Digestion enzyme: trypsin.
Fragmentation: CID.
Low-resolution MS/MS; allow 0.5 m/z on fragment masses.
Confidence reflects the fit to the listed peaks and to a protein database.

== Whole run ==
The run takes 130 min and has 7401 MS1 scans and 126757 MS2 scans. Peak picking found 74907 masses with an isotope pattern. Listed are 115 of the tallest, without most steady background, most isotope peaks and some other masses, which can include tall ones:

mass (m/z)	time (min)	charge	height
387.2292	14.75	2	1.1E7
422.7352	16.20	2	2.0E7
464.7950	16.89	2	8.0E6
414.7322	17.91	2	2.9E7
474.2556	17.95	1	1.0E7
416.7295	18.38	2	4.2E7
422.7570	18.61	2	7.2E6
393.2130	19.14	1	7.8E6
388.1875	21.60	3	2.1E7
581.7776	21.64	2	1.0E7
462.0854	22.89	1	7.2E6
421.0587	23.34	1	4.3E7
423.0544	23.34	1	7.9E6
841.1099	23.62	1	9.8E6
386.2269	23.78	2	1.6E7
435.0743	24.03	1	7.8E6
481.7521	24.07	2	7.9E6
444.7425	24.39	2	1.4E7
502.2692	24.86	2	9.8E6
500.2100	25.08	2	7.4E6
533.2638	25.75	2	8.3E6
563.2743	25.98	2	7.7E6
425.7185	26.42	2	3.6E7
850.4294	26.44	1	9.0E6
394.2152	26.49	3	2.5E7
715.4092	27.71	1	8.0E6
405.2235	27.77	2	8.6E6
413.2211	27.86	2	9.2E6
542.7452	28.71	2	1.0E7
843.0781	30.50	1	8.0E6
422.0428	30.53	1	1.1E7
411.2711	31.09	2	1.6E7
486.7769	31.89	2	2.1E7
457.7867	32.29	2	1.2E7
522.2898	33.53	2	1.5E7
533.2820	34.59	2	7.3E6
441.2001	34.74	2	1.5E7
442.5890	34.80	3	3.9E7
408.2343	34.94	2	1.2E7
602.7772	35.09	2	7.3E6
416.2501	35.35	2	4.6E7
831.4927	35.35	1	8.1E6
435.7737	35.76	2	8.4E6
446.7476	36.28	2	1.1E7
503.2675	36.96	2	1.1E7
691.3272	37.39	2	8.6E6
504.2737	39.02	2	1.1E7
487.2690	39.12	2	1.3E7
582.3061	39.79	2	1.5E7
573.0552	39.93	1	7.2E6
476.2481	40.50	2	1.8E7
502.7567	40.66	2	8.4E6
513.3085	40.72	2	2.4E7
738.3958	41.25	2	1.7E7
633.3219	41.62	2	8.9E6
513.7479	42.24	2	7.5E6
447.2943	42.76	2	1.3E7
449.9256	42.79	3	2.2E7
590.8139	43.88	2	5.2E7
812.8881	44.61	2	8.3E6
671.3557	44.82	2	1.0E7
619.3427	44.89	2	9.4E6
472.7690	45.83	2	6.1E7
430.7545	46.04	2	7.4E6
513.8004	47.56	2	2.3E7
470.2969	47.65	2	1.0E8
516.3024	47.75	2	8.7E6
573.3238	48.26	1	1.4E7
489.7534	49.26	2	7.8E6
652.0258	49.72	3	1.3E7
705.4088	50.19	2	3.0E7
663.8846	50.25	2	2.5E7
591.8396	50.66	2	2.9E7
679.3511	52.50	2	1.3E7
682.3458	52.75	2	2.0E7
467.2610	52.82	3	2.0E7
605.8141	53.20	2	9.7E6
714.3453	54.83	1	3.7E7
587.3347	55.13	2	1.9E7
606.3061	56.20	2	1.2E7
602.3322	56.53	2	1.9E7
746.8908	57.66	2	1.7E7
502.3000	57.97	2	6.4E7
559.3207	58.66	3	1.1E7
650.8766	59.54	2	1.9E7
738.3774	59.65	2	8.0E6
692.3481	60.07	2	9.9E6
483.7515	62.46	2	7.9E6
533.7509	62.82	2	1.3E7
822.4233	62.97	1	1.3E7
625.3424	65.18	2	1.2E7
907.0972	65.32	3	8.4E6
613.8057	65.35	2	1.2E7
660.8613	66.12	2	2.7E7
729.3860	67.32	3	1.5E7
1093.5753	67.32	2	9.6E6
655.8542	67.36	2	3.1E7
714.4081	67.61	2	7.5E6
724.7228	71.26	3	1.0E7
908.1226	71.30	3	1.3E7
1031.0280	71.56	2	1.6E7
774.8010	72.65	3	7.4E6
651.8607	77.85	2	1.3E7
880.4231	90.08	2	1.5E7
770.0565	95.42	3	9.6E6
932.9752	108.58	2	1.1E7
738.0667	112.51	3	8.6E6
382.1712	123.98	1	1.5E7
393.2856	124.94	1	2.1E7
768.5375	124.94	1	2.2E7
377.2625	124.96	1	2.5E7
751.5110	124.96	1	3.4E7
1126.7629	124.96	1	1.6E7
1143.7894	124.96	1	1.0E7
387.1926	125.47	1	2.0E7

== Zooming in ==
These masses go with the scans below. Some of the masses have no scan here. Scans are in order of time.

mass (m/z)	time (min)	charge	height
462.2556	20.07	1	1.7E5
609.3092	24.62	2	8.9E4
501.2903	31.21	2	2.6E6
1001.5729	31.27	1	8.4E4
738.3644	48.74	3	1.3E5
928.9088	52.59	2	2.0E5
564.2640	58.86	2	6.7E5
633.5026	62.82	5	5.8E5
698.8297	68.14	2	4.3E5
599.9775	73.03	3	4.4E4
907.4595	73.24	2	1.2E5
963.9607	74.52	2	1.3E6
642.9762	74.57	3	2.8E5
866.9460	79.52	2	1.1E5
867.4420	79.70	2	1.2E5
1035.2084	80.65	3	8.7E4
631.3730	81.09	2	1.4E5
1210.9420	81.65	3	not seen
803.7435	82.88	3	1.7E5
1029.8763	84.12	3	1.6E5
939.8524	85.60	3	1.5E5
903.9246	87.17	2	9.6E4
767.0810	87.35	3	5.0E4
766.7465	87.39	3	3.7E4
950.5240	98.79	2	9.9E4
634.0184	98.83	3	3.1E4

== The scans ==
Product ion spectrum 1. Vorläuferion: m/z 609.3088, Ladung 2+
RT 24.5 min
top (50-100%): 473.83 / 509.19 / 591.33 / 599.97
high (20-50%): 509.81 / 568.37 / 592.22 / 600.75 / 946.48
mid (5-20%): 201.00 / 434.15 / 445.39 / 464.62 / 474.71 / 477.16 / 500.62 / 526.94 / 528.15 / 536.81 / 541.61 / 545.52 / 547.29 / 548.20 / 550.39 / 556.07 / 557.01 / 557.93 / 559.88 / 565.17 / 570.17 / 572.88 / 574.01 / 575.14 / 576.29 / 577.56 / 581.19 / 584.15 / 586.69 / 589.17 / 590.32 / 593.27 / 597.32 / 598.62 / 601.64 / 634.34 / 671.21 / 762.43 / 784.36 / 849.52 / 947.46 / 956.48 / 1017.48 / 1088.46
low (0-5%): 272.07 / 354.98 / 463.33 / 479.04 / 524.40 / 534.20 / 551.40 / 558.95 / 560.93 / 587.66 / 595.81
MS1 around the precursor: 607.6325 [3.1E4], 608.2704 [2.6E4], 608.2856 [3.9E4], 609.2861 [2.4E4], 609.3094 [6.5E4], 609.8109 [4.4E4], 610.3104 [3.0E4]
Explained peaks:
434.15: y(4)
547.29: y(5) +L
634.34: y(6) +S
762.43: y(7) +Q
849.52: y(8) +S
946.48: y(9) +P
473.83: y(9)²⁺
1017.48: y(10) +A
509.19: y(10)²⁺
574.01: y(11)²⁺ +E
201.00: b(2) +AE
272.07: b(3) +A
584.15: b(6) +PSQ
671.21: b(7) +S
784.36: b(8) +L
599.97: parent-H2O²⁺
947.46: y(9) isotope
Peptide call: AEAPSQSLSATR
Est. probability: 99%

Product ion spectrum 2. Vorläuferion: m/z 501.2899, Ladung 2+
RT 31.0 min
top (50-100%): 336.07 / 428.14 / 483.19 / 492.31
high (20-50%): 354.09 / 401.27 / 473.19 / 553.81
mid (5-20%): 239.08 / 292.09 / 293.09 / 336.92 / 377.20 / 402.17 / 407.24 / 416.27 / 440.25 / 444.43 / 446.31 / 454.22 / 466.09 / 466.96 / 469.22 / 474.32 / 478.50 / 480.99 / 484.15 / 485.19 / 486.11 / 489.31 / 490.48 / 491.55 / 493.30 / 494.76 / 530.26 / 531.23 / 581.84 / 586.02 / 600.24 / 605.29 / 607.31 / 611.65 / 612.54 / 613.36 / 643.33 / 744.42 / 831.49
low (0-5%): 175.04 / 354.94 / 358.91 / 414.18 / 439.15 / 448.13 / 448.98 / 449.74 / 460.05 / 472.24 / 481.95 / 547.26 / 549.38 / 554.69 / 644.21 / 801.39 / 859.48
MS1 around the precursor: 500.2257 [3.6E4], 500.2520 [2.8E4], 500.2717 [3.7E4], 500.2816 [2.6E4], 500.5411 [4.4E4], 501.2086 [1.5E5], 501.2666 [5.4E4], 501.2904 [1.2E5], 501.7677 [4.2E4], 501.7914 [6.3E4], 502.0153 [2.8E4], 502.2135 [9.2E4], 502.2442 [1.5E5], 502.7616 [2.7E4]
Explained peaks:
175.04: y(1) +R
530.26: y(5)
643.33: y(6) +I
744.42: y(7) +T
831.49: y(8) +S
472.24: b(5)
600.24: b(6) +Q
454.22: b(5)-H2O
492.31: parent-H2O²⁺
531.23: y(5) isotope
644.21: y(6) isotope
Peptide call: LGSTIQGGLR
Est. probability: 99%

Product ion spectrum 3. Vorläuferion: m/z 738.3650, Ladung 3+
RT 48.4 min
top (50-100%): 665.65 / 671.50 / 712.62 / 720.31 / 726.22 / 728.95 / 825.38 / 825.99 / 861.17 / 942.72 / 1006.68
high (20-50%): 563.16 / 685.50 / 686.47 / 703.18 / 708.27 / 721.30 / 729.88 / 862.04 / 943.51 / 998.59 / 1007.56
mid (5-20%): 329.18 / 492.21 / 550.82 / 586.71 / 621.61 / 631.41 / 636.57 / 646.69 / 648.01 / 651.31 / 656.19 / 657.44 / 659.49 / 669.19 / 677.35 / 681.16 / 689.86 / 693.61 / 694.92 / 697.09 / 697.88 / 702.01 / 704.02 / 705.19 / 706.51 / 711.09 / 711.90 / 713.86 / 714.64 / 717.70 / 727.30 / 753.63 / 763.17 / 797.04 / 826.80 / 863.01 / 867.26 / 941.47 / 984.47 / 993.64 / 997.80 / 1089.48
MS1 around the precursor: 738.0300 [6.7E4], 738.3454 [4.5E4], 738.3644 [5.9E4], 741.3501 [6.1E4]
Explained peaks:
797.04: y(13)²⁺
825.38: y(14)²⁺ +G
861.17: y(15)²⁺ +A
942.72: y(16)²⁺ +Y
1006.68: y(17)²⁺ +Q
671.50: y(17)³⁺
329.18: b(3) +AEQ
492.21: b(4) +Y
563.16: b(5) +A
550.82: y(9)²⁺ or y(14)³⁺
Peptide call: AEQYAGEYEAQDKELVQLK via the M+1 peak
Est. probability: 99%

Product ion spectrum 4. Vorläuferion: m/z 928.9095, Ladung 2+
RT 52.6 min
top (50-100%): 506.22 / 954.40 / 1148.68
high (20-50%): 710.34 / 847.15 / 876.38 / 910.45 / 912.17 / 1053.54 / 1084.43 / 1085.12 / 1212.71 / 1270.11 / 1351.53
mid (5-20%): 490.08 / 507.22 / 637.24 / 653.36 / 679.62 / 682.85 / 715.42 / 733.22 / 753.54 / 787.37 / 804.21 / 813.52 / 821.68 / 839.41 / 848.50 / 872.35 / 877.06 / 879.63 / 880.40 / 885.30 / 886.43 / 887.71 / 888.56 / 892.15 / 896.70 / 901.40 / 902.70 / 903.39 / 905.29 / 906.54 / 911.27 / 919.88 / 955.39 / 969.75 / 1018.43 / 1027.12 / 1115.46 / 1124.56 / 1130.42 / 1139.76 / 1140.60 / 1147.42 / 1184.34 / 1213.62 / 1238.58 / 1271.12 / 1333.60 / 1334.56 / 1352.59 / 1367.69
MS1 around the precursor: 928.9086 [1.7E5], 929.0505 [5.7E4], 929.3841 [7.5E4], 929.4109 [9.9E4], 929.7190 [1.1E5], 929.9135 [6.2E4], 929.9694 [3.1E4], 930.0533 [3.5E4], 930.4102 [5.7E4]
Explained peaks:
506.22: y(4)
653.36: y(5) +F
710.34: y(6) +G
839.41: y(7) +E
954.40: y(8) +D
1053.54: y(9) +V
1124.56: y(10) +A
1238.58: y(11) +N
1367.69: y(12) +E
872.35: y(15)²⁺ +TC(+57.02)D
490.08: b(4)
733.22: b(6) +EN
804.21: b(7) +A
903.39: b(8) +V
1018.43: b(9) +D
1147.42: b(10) +E
1351.53: b(12) +GF
787.37: b(7)-NH3
885.30: b(8)-H2O
886.43: b(8)-NH3
1130.42: b(10)-NH3
1333.60: b(12)-H2O
1334.56: b(12)-NH3
919.88: parent-H2O²⁺
507.22: y(4) isotope
955.39: y(8) isotope
1352.59: b(12) isotope
Peptide call: ITC(+57.02)DENAVDEGFPYAR
Est. probability: 99%

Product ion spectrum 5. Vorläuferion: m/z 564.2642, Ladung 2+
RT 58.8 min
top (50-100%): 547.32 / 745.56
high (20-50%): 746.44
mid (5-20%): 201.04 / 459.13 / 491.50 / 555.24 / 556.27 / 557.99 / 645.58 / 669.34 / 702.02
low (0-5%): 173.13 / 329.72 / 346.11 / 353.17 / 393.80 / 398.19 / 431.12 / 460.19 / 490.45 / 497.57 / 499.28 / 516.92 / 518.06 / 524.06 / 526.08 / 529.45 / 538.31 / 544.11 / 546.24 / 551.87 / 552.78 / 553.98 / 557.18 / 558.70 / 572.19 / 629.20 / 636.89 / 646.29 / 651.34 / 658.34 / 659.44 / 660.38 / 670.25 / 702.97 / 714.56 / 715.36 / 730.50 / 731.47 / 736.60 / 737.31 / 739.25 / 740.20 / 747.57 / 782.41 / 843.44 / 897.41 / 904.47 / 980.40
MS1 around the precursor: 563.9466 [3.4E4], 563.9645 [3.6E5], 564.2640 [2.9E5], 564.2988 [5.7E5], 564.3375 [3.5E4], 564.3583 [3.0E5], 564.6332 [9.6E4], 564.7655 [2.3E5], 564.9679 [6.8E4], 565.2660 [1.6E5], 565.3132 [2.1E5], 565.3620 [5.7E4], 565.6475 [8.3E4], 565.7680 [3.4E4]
Explained peaks:
556.27: y(5)
669.34: y(6) +L
782.41: y(7) +I
346.11: b(3) +DDD
459.13: b(4) +I
572.19: b(5) +L
538.31: y(5)-H2O
431.12: a(4)
555.24: parent-H2O²⁺
460.19: b(4) isotope
557.18: y(5) isotope
670.25: y(6) isotope
Peptide call: DDDILGTLHE
Est. probability: 99%

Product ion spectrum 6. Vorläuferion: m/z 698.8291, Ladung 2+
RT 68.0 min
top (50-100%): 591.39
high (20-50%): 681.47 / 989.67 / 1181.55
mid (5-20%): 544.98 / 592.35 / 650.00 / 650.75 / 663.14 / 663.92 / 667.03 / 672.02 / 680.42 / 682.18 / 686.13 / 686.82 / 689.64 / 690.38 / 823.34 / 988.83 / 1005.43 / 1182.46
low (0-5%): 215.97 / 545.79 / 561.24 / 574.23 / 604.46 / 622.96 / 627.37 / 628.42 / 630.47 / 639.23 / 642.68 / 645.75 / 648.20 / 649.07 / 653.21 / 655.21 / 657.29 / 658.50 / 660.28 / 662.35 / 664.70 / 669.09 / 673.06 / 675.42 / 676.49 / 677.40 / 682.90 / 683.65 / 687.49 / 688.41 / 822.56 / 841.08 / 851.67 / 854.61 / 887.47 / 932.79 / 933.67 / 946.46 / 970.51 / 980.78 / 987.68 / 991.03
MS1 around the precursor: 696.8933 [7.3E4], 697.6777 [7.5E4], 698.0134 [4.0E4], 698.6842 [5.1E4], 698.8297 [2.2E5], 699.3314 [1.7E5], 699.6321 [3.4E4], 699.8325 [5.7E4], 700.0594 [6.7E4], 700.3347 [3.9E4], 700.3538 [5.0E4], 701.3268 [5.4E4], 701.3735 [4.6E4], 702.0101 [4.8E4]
Explained peaks:
561.24: y(4)
823.34: y(6) +FD
970.51: y(7) +F
1181.55: y(9) +PN
591.39: y(9)²⁺
215.97: b(2) +TN
574.23: b(5) +PNF
689.64: parent-H2O²⁺
1182.46: y(9) isotope
Peptide call: TNPNFFDEVWK
Est. probability: 99%

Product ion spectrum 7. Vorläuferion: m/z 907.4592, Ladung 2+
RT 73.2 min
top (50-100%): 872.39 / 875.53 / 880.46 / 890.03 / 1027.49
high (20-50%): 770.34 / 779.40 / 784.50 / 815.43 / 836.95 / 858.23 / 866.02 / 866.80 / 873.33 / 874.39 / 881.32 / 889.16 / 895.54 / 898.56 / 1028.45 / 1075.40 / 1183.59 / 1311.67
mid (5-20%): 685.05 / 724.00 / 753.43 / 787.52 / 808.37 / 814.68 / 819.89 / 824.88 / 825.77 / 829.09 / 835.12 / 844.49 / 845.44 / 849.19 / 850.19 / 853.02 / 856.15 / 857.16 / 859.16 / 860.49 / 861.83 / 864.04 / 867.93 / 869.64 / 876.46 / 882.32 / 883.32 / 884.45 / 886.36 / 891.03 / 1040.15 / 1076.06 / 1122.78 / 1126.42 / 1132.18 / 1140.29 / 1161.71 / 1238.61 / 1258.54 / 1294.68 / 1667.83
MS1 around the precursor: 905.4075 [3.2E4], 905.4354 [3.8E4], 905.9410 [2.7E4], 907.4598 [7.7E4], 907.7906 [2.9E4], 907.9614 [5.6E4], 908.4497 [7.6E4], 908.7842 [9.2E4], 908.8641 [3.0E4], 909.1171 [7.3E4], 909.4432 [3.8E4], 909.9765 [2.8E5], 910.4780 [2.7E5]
Explained peaks:
779.40: y(7)
880.46: y(8) +T
1027.49: y(9) +F
1183.59: y(11) +GV
1311.67: y(12) +Q
815.43: y(15)²⁺ +GFN
872.39: y(16)²⁺ +L
1667.83: b(16)
1294.68: y(12)-NH3
770.34: b(8)-NH3
898.56: parent-H2O²⁺
881.32: y(8) isotope
1028.45: y(9) isotope
Peptide call: ALGFNQGVFTSDM(+15.99)ALVK
Est. probability: 99%

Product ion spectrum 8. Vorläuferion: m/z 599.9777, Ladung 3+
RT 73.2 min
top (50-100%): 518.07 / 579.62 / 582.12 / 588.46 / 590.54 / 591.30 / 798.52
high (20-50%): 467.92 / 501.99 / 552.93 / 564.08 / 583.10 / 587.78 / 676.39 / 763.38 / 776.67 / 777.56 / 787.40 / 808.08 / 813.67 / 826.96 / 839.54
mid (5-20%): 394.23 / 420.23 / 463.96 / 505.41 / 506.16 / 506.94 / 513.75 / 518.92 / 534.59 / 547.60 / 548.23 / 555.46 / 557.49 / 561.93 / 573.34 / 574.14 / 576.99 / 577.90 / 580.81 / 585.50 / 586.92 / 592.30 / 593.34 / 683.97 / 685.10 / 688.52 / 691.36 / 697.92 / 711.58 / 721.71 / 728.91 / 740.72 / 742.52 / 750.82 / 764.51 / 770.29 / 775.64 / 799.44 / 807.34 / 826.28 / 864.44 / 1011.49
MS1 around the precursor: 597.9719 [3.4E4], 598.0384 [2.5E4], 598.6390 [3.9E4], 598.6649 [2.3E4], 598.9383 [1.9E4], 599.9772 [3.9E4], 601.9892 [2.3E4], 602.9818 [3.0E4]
Relative to scan 7, this peptide measures about 15.99 Da lighter. Shifted by that mass, divided by the ion's charge: scan 7's y(7) to 763.38, y(8) to 864.44, y(9) to 1011.49, y(15)²⁺ to 807.34.
Explained peaks:
676.39: y(6)
763.38: y(7) +S
864.44: y(8) +T
1011.49: y(9) +F
807.34: y(15)²⁺
787.40: b(8)
394.23: b(8)²⁺
467.92: b(9)²⁺ +F
518.07: b(10)²⁺ +T
561.93: b(11)²⁺ +S
764.51: y(7) isotope
Peptide call: ALGFNQGVFTSDMALVK
Est. probability: 90%

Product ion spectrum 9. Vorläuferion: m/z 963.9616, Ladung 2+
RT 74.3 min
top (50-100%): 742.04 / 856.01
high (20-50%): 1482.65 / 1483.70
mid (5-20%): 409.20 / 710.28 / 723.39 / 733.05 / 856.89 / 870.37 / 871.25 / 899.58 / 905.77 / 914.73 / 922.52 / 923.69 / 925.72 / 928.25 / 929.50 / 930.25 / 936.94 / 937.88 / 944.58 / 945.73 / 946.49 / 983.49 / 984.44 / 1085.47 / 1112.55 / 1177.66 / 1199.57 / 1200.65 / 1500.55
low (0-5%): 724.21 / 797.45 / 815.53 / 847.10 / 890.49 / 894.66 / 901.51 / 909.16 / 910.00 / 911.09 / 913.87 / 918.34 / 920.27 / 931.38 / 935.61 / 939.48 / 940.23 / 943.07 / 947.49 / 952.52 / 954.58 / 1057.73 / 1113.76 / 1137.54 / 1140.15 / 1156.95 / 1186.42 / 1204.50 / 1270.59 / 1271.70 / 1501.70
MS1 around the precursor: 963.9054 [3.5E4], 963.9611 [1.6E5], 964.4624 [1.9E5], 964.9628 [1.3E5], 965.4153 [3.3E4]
Explained peaks:
409.20: y(3) +YVK
723.39: y(6) +TNV
870.37: y(7) +F
983.49: y(8) +L
1112.55: y(9) +E
1199.57: y(10) +S
1270.59: y(11) +A
1482.65: y(13) +PD
742.04: y(13)²⁺
856.01: y(15)²⁺ +PM
899.58: y(16)²⁺ +S
1204.50: b(11)
710.28: b(7)-H2O
1186.42: b(11)-H2O
1500.55: b(14)-H2O
724.21: y(6) isotope
871.25: y(7) isotope
984.44: y(8) isotope
1200.65: y(10) isotope
1483.70: y(13) isotope
Peptide call: ESPMPDASELFTNVYVK
Est. probability: 99%

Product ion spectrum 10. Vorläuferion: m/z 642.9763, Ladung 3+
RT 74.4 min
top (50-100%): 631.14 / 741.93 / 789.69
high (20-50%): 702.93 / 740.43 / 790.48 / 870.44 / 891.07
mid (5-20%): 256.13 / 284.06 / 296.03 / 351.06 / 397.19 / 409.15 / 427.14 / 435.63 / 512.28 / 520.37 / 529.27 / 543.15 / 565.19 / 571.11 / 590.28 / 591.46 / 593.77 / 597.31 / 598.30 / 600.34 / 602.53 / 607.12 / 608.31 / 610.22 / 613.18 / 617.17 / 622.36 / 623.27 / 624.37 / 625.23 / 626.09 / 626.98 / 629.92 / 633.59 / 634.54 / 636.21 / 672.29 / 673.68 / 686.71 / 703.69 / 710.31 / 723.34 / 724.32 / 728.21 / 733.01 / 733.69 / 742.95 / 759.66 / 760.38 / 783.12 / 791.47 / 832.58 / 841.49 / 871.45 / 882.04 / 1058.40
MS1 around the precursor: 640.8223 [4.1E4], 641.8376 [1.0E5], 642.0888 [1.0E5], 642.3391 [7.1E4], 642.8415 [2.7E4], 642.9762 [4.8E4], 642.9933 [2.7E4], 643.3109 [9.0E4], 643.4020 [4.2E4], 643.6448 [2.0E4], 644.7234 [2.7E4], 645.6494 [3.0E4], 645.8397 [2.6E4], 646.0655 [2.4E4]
Same neutral mass as scan 9, at another charge and at about the same time. The peaks in common include that scan's y(3), y(6), y(7) and y(13)²⁺.
Explained peaks:
409.15: y(3) +YVK
622.36: y(5) +NV
723.34: y(6) +T
870.44: y(7) +F
600.34: y(10)²⁺ +SEL
741.93: y(13)²⁺ +PDA
728.21: b(7)
529.27: b(10)²⁺ +SEL
841.49: b(15)²⁺
733.01: y(13)-H2O²⁺
296.03: b(3)-H2O
427.14: b(4)-H2O
593.77: b(11)-H2O²⁺
882.04: b(16)-H2O²⁺
710.31: b(13)²⁺ or b(7)-H2O
724.32: y(6) isotope
871.45: y(7) isotope
Peptide call: ESPMPDASELFTNVYVK
Est. probability: 90%

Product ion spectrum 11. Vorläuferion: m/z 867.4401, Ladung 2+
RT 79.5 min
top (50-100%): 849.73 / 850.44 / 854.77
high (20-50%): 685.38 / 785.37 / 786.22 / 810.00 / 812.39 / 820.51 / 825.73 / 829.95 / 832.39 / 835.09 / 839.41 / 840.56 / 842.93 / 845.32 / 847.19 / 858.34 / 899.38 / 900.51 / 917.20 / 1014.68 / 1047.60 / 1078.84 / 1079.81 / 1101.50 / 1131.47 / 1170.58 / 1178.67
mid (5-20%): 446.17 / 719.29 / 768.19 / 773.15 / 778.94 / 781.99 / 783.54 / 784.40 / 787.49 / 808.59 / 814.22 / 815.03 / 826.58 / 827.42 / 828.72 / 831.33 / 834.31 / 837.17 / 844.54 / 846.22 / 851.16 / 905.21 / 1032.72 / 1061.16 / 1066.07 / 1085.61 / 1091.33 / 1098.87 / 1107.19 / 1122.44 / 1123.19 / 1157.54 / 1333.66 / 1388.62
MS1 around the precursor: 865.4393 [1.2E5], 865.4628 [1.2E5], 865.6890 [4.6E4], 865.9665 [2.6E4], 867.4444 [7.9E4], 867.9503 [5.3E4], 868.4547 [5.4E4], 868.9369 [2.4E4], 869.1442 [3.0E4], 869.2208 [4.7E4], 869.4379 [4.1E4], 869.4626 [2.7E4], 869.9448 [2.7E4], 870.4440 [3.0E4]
Explained peaks:
446.17: y(4)
787.49: y(7) +DLL
1014.68: y(9) +NL
1101.50: y(10) +S
1388.62: y(12) +WT
834.31: b(7)
1157.54: b(10)-H2O
858.34: parent-H2O²⁺
Peptide call: TDQ(+0.98)WTSNLDLLTGLR
Est. probability: 30%

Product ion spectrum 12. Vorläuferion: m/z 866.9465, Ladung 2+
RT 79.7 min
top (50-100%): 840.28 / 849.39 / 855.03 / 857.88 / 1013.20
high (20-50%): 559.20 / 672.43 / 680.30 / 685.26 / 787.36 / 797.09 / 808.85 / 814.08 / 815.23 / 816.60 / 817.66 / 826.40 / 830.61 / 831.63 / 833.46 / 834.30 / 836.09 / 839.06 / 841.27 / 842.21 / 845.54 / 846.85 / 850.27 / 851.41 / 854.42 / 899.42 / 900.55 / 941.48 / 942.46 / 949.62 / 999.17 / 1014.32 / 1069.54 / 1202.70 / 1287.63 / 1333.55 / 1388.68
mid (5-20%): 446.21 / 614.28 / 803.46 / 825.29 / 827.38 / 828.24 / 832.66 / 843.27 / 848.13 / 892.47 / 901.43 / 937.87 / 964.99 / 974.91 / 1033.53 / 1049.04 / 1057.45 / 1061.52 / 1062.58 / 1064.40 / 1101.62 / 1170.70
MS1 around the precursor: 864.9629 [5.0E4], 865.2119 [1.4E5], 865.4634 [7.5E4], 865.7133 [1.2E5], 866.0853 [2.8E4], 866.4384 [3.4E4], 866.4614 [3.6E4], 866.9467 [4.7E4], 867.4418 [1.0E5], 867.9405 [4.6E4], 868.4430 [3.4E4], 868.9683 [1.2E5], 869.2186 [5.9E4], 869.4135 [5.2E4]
Explained peaks:
446.21: y(4)
559.20: y(5) +L
672.43: y(6) +L
787.36: y(7) +D
1101.62: y(10) +SNL
1202.70: y(11) +T
816.60: y(14)²⁺ +DQW
1061.52: b(9)
1287.63: b(11) +LL
614.28: b(5)-H2O
815.23: b(7)-H2O
1388.68: y(12) or b(12)
857.88: parent-H2O²⁺
Peptide call: TDQWTSNLDLLTGLR
Est. probability: 99%

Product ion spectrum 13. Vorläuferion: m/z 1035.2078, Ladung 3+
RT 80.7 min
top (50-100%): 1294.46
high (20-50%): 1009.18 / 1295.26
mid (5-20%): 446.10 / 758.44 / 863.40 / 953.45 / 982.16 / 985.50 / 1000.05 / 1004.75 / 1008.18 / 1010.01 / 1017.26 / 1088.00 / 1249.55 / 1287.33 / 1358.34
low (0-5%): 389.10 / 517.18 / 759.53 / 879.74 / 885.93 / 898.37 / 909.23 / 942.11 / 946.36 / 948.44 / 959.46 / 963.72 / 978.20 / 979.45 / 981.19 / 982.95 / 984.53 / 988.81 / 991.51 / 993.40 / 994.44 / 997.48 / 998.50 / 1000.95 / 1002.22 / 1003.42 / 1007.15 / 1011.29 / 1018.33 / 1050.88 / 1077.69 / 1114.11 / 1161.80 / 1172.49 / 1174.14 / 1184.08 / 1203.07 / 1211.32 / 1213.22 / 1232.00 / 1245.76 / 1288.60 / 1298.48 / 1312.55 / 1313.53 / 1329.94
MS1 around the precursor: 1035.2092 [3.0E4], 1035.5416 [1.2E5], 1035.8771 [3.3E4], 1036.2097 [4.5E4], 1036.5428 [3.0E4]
Explained peaks:
1008.18: y(18)²⁺
1161.80: y(21)²⁺ +PLP
1245.76: y(23)²⁺ +PA
1294.46: y(24)²⁺ +P
863.40: y(24)³⁺
1358.34: y(26)²⁺ +GA
389.10: b(4)
446.10: b(5) +G
517.18: b(6) +A
994.44: b(20)²⁺
1174.14: b(23)²⁺ +PYV
Peptide call: (+42.01)-AM(+15.99)AGGAPPAPLPVVGHQFC(+57.02)APYVVPLTVTK
Est. probability: 90%

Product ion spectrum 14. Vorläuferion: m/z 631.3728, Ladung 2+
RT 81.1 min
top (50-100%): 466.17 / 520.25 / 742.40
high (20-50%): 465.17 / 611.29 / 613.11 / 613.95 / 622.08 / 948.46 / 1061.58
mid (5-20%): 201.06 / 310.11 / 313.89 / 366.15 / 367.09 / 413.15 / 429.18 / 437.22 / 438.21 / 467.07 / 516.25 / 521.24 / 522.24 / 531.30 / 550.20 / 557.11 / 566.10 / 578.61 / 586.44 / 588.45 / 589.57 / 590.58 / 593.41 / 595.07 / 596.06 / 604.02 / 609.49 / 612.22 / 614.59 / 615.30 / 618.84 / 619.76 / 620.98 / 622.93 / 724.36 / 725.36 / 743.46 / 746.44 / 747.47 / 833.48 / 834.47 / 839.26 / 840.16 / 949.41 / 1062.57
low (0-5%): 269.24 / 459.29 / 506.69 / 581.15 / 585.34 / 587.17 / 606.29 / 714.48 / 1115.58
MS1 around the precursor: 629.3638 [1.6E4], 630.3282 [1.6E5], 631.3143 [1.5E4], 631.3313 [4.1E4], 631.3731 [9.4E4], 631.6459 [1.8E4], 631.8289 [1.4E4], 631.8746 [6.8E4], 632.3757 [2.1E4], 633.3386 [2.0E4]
Explained peaks:
310.11: y(2) +YK
520.25: y(4) +PI
746.44: y(6) +IL
833.48: y(7) +S
948.46: y(8) +D
1061.58: y(9) +L
531.30: y(9)²⁺
201.06: b(2) +SL
429.18: b(4) +LD
516.25: b(5) +S
742.40: b(7) +IL
1115.58: b(10) +PIY
611.29: b(6)-H2O
724.36: b(7)-H2O
714.48: a(7)
622.08: parent-H2O²⁺
521.24: y(4) isotope
612.22: b(6)-H2O isotope
725.36: b(7)-H2O isotope
743.46: b(7) isotope
747.47: y(6) isotope
834.47: y(7) isotope
949.41: y(8) isotope
1062.57: y(9) isotope
Peptide call: SLLDSILPIYK
Est. probability: 99%

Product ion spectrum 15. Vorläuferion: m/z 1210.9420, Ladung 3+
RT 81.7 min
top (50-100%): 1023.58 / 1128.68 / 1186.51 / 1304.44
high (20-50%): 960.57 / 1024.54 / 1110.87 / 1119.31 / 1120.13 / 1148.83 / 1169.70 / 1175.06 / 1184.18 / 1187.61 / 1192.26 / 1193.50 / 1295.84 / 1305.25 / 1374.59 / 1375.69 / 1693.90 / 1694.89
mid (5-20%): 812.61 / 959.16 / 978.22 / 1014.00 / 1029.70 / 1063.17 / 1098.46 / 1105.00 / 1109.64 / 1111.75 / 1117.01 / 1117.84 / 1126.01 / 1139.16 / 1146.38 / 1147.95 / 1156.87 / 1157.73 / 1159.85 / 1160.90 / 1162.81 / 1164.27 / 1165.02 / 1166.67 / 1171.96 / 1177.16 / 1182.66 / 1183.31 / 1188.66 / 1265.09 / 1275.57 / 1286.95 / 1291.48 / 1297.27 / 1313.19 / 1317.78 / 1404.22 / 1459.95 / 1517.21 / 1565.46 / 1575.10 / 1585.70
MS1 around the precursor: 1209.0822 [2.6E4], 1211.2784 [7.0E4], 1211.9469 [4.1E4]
Explained peaks:
1023.58: y(10)
1186.51: y(11) +Y
1317.78: y(12) +M
1374.59: y(13) +G
1110.87: y(31)³⁺
1585.70: b(14)
978.22: b(18)²⁺
1128.68: b(21)²⁺ +TSL
1304.44: b(24)²⁺ +GMY
1693.90: b(32)²⁺
1063.17: b(20)-H2O²⁺
1024.54: y(10) isotope
1187.61: y(11) isotope
1375.69: y(13) isotope
Peptide call: LADLENFRPEEGTILANATSLGMYPNVDGTPVPK via the M+1 peak
Est. probability: 80%

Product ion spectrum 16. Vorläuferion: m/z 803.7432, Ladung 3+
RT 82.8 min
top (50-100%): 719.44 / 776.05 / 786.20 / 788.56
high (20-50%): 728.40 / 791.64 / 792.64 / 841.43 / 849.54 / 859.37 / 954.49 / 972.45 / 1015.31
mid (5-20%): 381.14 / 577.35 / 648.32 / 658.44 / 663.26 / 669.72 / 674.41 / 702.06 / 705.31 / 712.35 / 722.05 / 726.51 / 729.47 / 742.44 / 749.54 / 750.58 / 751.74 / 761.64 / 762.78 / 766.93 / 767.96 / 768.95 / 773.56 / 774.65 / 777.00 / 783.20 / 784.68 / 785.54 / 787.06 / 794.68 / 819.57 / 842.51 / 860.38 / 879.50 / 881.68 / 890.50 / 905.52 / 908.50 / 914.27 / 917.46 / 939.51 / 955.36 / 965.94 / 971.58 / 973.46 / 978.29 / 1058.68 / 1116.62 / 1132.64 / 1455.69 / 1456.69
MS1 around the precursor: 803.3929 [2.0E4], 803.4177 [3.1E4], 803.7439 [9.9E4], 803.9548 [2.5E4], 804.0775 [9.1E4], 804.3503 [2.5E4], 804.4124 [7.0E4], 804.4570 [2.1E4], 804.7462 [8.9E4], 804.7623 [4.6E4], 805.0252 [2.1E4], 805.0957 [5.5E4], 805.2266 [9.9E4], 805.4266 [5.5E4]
Explained peaks:
381.14: y(3) +SFK
712.35: y(6) +EDS
859.37: y(7) +F
972.45: y(8) +L
1455.69: y(13)
728.40: y(13)²⁺
742.44: b(6)
841.43: b(7) +V
954.49: b(8) +L
669.72: b(12)²⁺
719.44: b(13)²⁺ +V
776.05: b(14)²⁺ +L
849.54: b(15)²⁺ +F
914.27: b(16)²⁺ +E
971.58: b(17)²⁺ +D
1015.31: b(18)²⁺ +S
1058.68: b(19)²⁺ +S
766.93: b(14)-H2O²⁺
842.51: b(7) isotope
860.38: y(7) isotope
955.36: b(8) isotope
973.46: y(8) isotope
1456.69: y(13) isotope
Peptide call: RDEDLLVLPTDAVLFEDSSFK
Est. probability: 99%

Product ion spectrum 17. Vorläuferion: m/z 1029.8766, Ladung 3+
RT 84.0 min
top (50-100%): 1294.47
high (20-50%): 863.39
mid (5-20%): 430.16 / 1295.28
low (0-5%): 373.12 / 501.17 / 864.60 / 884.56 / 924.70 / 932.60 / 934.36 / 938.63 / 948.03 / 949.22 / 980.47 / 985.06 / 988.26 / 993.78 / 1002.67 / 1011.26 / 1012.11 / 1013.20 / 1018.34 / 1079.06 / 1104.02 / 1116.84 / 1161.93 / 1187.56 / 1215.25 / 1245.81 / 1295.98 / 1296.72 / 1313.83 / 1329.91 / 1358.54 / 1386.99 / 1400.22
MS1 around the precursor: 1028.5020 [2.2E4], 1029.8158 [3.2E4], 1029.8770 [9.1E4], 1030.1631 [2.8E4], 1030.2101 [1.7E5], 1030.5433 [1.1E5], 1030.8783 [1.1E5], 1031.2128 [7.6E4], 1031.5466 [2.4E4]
Compared with scan 13, this peptide measures about 15.99 Da lighter. Recurring here: scan 13's y(24)²⁺ and y(26)²⁺. Shifted by that mass: scan 13's b(5) to 430.16, b(6) to 501.17.
Explained peaks:
1294.47: y(24)²⁺
1358.54: y(26)²⁺ +GA
1386.99: y(27)²⁺ +G
430.16: b(5)
501.17: b(6) +A
863.39: b(10)
Peptide call: (+42.01)-AMAGGAPPAPLPVVGHQFC(+57.02)APYVVPLTVTK
Est. probability: 90%

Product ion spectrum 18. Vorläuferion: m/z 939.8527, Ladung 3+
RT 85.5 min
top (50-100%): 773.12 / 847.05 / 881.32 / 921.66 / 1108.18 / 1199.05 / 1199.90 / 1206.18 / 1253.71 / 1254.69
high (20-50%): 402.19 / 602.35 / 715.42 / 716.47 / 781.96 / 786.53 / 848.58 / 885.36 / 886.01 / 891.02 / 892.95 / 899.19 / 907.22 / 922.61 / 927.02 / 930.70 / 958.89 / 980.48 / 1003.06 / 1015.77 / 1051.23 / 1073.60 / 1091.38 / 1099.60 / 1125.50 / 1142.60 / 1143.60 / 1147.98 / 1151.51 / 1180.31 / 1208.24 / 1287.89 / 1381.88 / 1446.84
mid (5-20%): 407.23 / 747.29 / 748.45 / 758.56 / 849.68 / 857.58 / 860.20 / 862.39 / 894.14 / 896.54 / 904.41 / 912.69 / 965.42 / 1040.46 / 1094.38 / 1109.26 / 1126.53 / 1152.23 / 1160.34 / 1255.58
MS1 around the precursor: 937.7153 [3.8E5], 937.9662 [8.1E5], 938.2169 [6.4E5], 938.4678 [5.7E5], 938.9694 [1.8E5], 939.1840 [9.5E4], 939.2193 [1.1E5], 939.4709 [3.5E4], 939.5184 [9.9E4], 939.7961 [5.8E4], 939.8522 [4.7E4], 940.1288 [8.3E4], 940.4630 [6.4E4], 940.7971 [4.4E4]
Explained peaks:
402.19: y(4)
602.35: y(6) +SI
715.42: y(7) +L
786.53: y(8) +A
857.58: y(9) +A
1253.71: y(13)
781.96: b(16)²⁺
980.48: b(20)²⁺
1015.77: b(21)²⁺ +A
1051.23: b(22)²⁺ +A
1151.51: b(24)²⁺ +LS
716.47: b(15)-H2O²⁺
1254.69: y(13) isotope
Peptide call: LGIPTAMHNLGGVTSLPDLAAALSIPASK via the M+2 peak
Est. probability: 85%

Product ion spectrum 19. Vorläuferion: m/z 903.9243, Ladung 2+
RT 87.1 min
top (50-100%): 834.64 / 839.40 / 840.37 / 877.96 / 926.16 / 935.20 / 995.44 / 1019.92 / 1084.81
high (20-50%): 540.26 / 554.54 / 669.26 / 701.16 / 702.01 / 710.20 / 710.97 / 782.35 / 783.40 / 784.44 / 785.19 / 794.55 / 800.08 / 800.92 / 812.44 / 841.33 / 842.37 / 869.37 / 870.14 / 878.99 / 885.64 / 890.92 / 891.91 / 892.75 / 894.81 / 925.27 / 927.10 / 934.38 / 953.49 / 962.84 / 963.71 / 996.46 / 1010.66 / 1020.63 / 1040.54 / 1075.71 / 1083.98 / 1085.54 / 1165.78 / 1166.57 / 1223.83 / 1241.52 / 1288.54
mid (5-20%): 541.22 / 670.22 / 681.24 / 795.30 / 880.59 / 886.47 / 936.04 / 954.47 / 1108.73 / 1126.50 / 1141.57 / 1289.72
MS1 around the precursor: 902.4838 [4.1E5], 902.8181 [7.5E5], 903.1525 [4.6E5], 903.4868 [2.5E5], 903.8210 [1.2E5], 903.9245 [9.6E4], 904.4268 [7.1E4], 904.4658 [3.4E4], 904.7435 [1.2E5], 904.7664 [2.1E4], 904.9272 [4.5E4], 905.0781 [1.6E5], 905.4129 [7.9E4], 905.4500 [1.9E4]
Explained peaks:
995.44: y(9)
1126.50: y(10) +M
1241.52: y(11) +D
681.24: b(6)
812.44: b(7) +M
894.81: parent-H2O²⁺
996.46: y(9) isotope
Peptide call: FALSFDMPGFSLESMK
Est. probability: 90%

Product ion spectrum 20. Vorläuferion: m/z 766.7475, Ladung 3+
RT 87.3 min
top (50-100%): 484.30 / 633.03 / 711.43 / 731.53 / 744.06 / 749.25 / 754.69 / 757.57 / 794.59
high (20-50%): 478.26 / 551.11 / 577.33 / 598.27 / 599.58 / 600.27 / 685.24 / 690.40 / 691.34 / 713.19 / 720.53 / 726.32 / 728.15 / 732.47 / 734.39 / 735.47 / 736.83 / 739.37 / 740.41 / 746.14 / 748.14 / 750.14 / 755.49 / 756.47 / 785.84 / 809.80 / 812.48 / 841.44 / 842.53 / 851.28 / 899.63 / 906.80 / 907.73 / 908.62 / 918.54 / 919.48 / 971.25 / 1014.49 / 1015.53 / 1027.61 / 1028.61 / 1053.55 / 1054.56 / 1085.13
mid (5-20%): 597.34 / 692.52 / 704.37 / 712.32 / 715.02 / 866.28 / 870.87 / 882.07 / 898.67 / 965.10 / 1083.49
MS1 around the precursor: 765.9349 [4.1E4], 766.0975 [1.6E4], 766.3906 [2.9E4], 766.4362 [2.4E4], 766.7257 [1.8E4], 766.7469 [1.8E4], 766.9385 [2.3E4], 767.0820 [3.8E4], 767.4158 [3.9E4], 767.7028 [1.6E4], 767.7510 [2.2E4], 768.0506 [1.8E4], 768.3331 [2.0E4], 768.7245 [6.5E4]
Explained peaks:
484.30: y(4)
598.27: y(5) +N
711.43: y(6) +L
600.27: y(10)²⁺
744.06: y(13)²⁺ +SNS
809.80: y(14)²⁺ +M
866.28: y(15)²⁺ +L
812.48: b(7)
899.63: b(8) +S
794.59: b(14)²⁺
851.28: b(15)²⁺ +L
1083.49: y(9)-H2O or b(10)-NH3
712.32: y(6) isotope
Peptide call: QLVNLLMSNSPENFLNPVIR
Est. probability: 99%

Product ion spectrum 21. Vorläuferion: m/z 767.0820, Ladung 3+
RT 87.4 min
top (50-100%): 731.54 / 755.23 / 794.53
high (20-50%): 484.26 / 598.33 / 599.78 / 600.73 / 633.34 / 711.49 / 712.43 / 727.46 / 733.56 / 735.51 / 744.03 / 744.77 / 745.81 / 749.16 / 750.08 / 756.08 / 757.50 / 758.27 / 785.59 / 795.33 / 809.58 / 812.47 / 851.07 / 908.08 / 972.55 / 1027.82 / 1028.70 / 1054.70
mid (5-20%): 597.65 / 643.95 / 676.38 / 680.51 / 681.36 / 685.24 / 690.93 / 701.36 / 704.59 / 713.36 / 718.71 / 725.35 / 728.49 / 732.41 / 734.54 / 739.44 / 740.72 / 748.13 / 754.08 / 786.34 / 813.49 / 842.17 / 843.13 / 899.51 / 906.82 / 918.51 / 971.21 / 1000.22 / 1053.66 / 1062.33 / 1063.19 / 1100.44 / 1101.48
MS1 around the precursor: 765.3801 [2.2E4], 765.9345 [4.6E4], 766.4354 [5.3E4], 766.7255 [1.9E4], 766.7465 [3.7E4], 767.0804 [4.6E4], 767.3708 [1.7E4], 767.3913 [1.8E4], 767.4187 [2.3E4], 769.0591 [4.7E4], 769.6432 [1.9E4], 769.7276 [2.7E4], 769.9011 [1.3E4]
Explained peaks:
484.26: y(4)
598.33: y(5) +N
711.49: y(6) +L
972.55: y(8) +NF
744.03: y(13)²⁺
809.58: y(14)²⁺ +M
681.36: b(6)
812.47: b(7) +M
899.51: b(8) +S
1100.44: b(10) +NS
794.53: b(14)²⁺
851.07: b(15)²⁺ +L
908.08: b(16)²⁺ +N
599.78: y(10)²⁺ or b(11)²⁺
Peptide call: QLVNLLMSNSPENFLNPVIR via the M+1 peak
Est. probability: 99%

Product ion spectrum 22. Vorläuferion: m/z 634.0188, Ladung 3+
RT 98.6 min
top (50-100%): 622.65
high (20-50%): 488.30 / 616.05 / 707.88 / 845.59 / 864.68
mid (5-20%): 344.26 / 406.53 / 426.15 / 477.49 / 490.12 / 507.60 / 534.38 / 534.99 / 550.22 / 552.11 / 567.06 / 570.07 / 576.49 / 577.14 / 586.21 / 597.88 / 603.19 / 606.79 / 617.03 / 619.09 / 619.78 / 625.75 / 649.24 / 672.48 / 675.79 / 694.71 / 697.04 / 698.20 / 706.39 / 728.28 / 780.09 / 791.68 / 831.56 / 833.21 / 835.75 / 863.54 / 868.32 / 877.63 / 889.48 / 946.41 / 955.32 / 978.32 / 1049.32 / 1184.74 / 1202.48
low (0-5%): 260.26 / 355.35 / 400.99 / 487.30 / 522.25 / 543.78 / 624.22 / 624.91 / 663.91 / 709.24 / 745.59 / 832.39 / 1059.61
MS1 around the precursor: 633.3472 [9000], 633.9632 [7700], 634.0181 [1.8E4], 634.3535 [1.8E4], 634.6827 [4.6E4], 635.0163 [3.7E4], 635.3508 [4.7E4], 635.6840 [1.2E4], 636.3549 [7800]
Explained peaks:
260.26: y(2) +IK
490.12: y(4) +DD
603.19: y(5) +L
978.32: y(8) +FDL
1049.32: y(9) +A
864.68: y(16)²⁺
426.15: b(9)²⁺
706.39: b(14)²⁺
877.63: b(17)²⁺ +DDI
586.21: y(5)-NH3
697.04: b(14)-H2O²⁺
649.24: b(13)²⁺ or b(7)-H2O
Peptide call: TAPINIGLAAFDLLDDIK
Est. probability: 99%

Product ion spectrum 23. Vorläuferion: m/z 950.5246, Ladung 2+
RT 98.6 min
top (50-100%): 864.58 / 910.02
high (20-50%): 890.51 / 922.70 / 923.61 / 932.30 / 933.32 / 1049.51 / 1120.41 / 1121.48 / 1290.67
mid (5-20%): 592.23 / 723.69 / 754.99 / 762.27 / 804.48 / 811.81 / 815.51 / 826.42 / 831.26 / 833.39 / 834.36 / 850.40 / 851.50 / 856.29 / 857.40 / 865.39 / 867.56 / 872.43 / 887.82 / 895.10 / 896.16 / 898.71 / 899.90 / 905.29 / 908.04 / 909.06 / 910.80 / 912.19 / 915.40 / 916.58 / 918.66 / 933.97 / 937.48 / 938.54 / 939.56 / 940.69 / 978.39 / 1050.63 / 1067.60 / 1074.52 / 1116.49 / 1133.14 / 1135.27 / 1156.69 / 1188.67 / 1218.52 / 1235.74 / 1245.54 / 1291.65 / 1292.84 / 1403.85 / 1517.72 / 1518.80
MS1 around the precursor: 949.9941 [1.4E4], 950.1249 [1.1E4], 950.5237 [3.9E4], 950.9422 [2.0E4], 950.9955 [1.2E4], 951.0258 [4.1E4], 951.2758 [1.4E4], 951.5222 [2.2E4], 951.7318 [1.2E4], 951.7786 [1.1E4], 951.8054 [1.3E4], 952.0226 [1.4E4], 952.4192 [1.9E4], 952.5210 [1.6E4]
The same neutral mass as scan 22, at another charge and at about the same time. Recurring here: that scan's y(8), y(9) and y(16)²⁺.
Explained peaks:
831.26: y(7)
978.39: y(8) +F
1049.51: y(9) +A
1120.41: y(10) +A
1290.67: y(12) +GL
1403.85: y(13) +I
1517.72: y(14) +N
864.58: y(16)²⁺ +PI
899.90: y(17)²⁺ +A
851.50: b(9)
922.70: b(10) +A
592.23: b(6)-H2O
762.27: b(8)-H2O
833.39: b(9)-H2O
1156.69: a(12)
1050.63: y(9) isotope
1121.48: y(10) isotope
1291.65: y(12) isotope
1518.80: y(14) isotope
Peptide call: TAPINIGLAAFDLLDDIK
Est. probability: 99%

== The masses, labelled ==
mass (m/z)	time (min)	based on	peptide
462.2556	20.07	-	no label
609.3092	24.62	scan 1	AEAPSQSLSATR
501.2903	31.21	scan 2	LGSTIQGGLR
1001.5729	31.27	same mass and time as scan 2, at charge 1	LGSTIQGGLR
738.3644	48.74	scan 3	AEQYAGEYEAQDKELVQLK via the M+1 peak
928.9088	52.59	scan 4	ITC(+57.02)DENAVDEGFPYAR
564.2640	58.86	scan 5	DDDILGTLHE
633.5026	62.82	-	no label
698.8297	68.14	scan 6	TNPNFFDEVWK
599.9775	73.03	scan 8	ALGFNQGVFTSDMALVK
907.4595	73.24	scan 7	ALGFNQGVFTSDM(+15.99)ALVK
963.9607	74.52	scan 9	ESPMPDASELFTNVYVK
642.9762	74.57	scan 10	ESPMPDASELFTNVYVK
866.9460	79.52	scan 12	TDQWTSNLDLLTGLR
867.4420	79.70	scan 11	TDQ(+0.98)WTSNLDLLTGLR (only a guess)
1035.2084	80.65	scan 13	(+42.01)-AM(+15.99)AGGAPPAPLPVVGHQFC(+57.02)APYVVPLTVTK
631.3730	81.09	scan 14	SLLDSILPIYK
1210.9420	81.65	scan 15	LADLENFRPEEGTILANATSLGMYPNVDGTPVPK via the M+1 peak (uncertain)
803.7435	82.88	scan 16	RDEDLLVLPTDAVLFEDSSFK
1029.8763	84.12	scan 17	(+42.01)-AMAGGAPPAPLPVVGHQFC(+57.02)APYVVPLTVTK
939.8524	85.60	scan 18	LGIPTAMHNLGGVTSLPDLAAALSIPASK via the M+2 peak
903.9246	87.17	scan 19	FALSFDMPGFSLESMK
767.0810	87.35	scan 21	QLVNLLMSNSPENFLNPVIR via the M+1 peak
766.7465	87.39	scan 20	QLVNLLMSNSPENFLNPVIR
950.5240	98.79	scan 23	TAPINIGLAAFDLLDDIK
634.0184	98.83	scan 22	TAPINIGLAAFDLLDDIK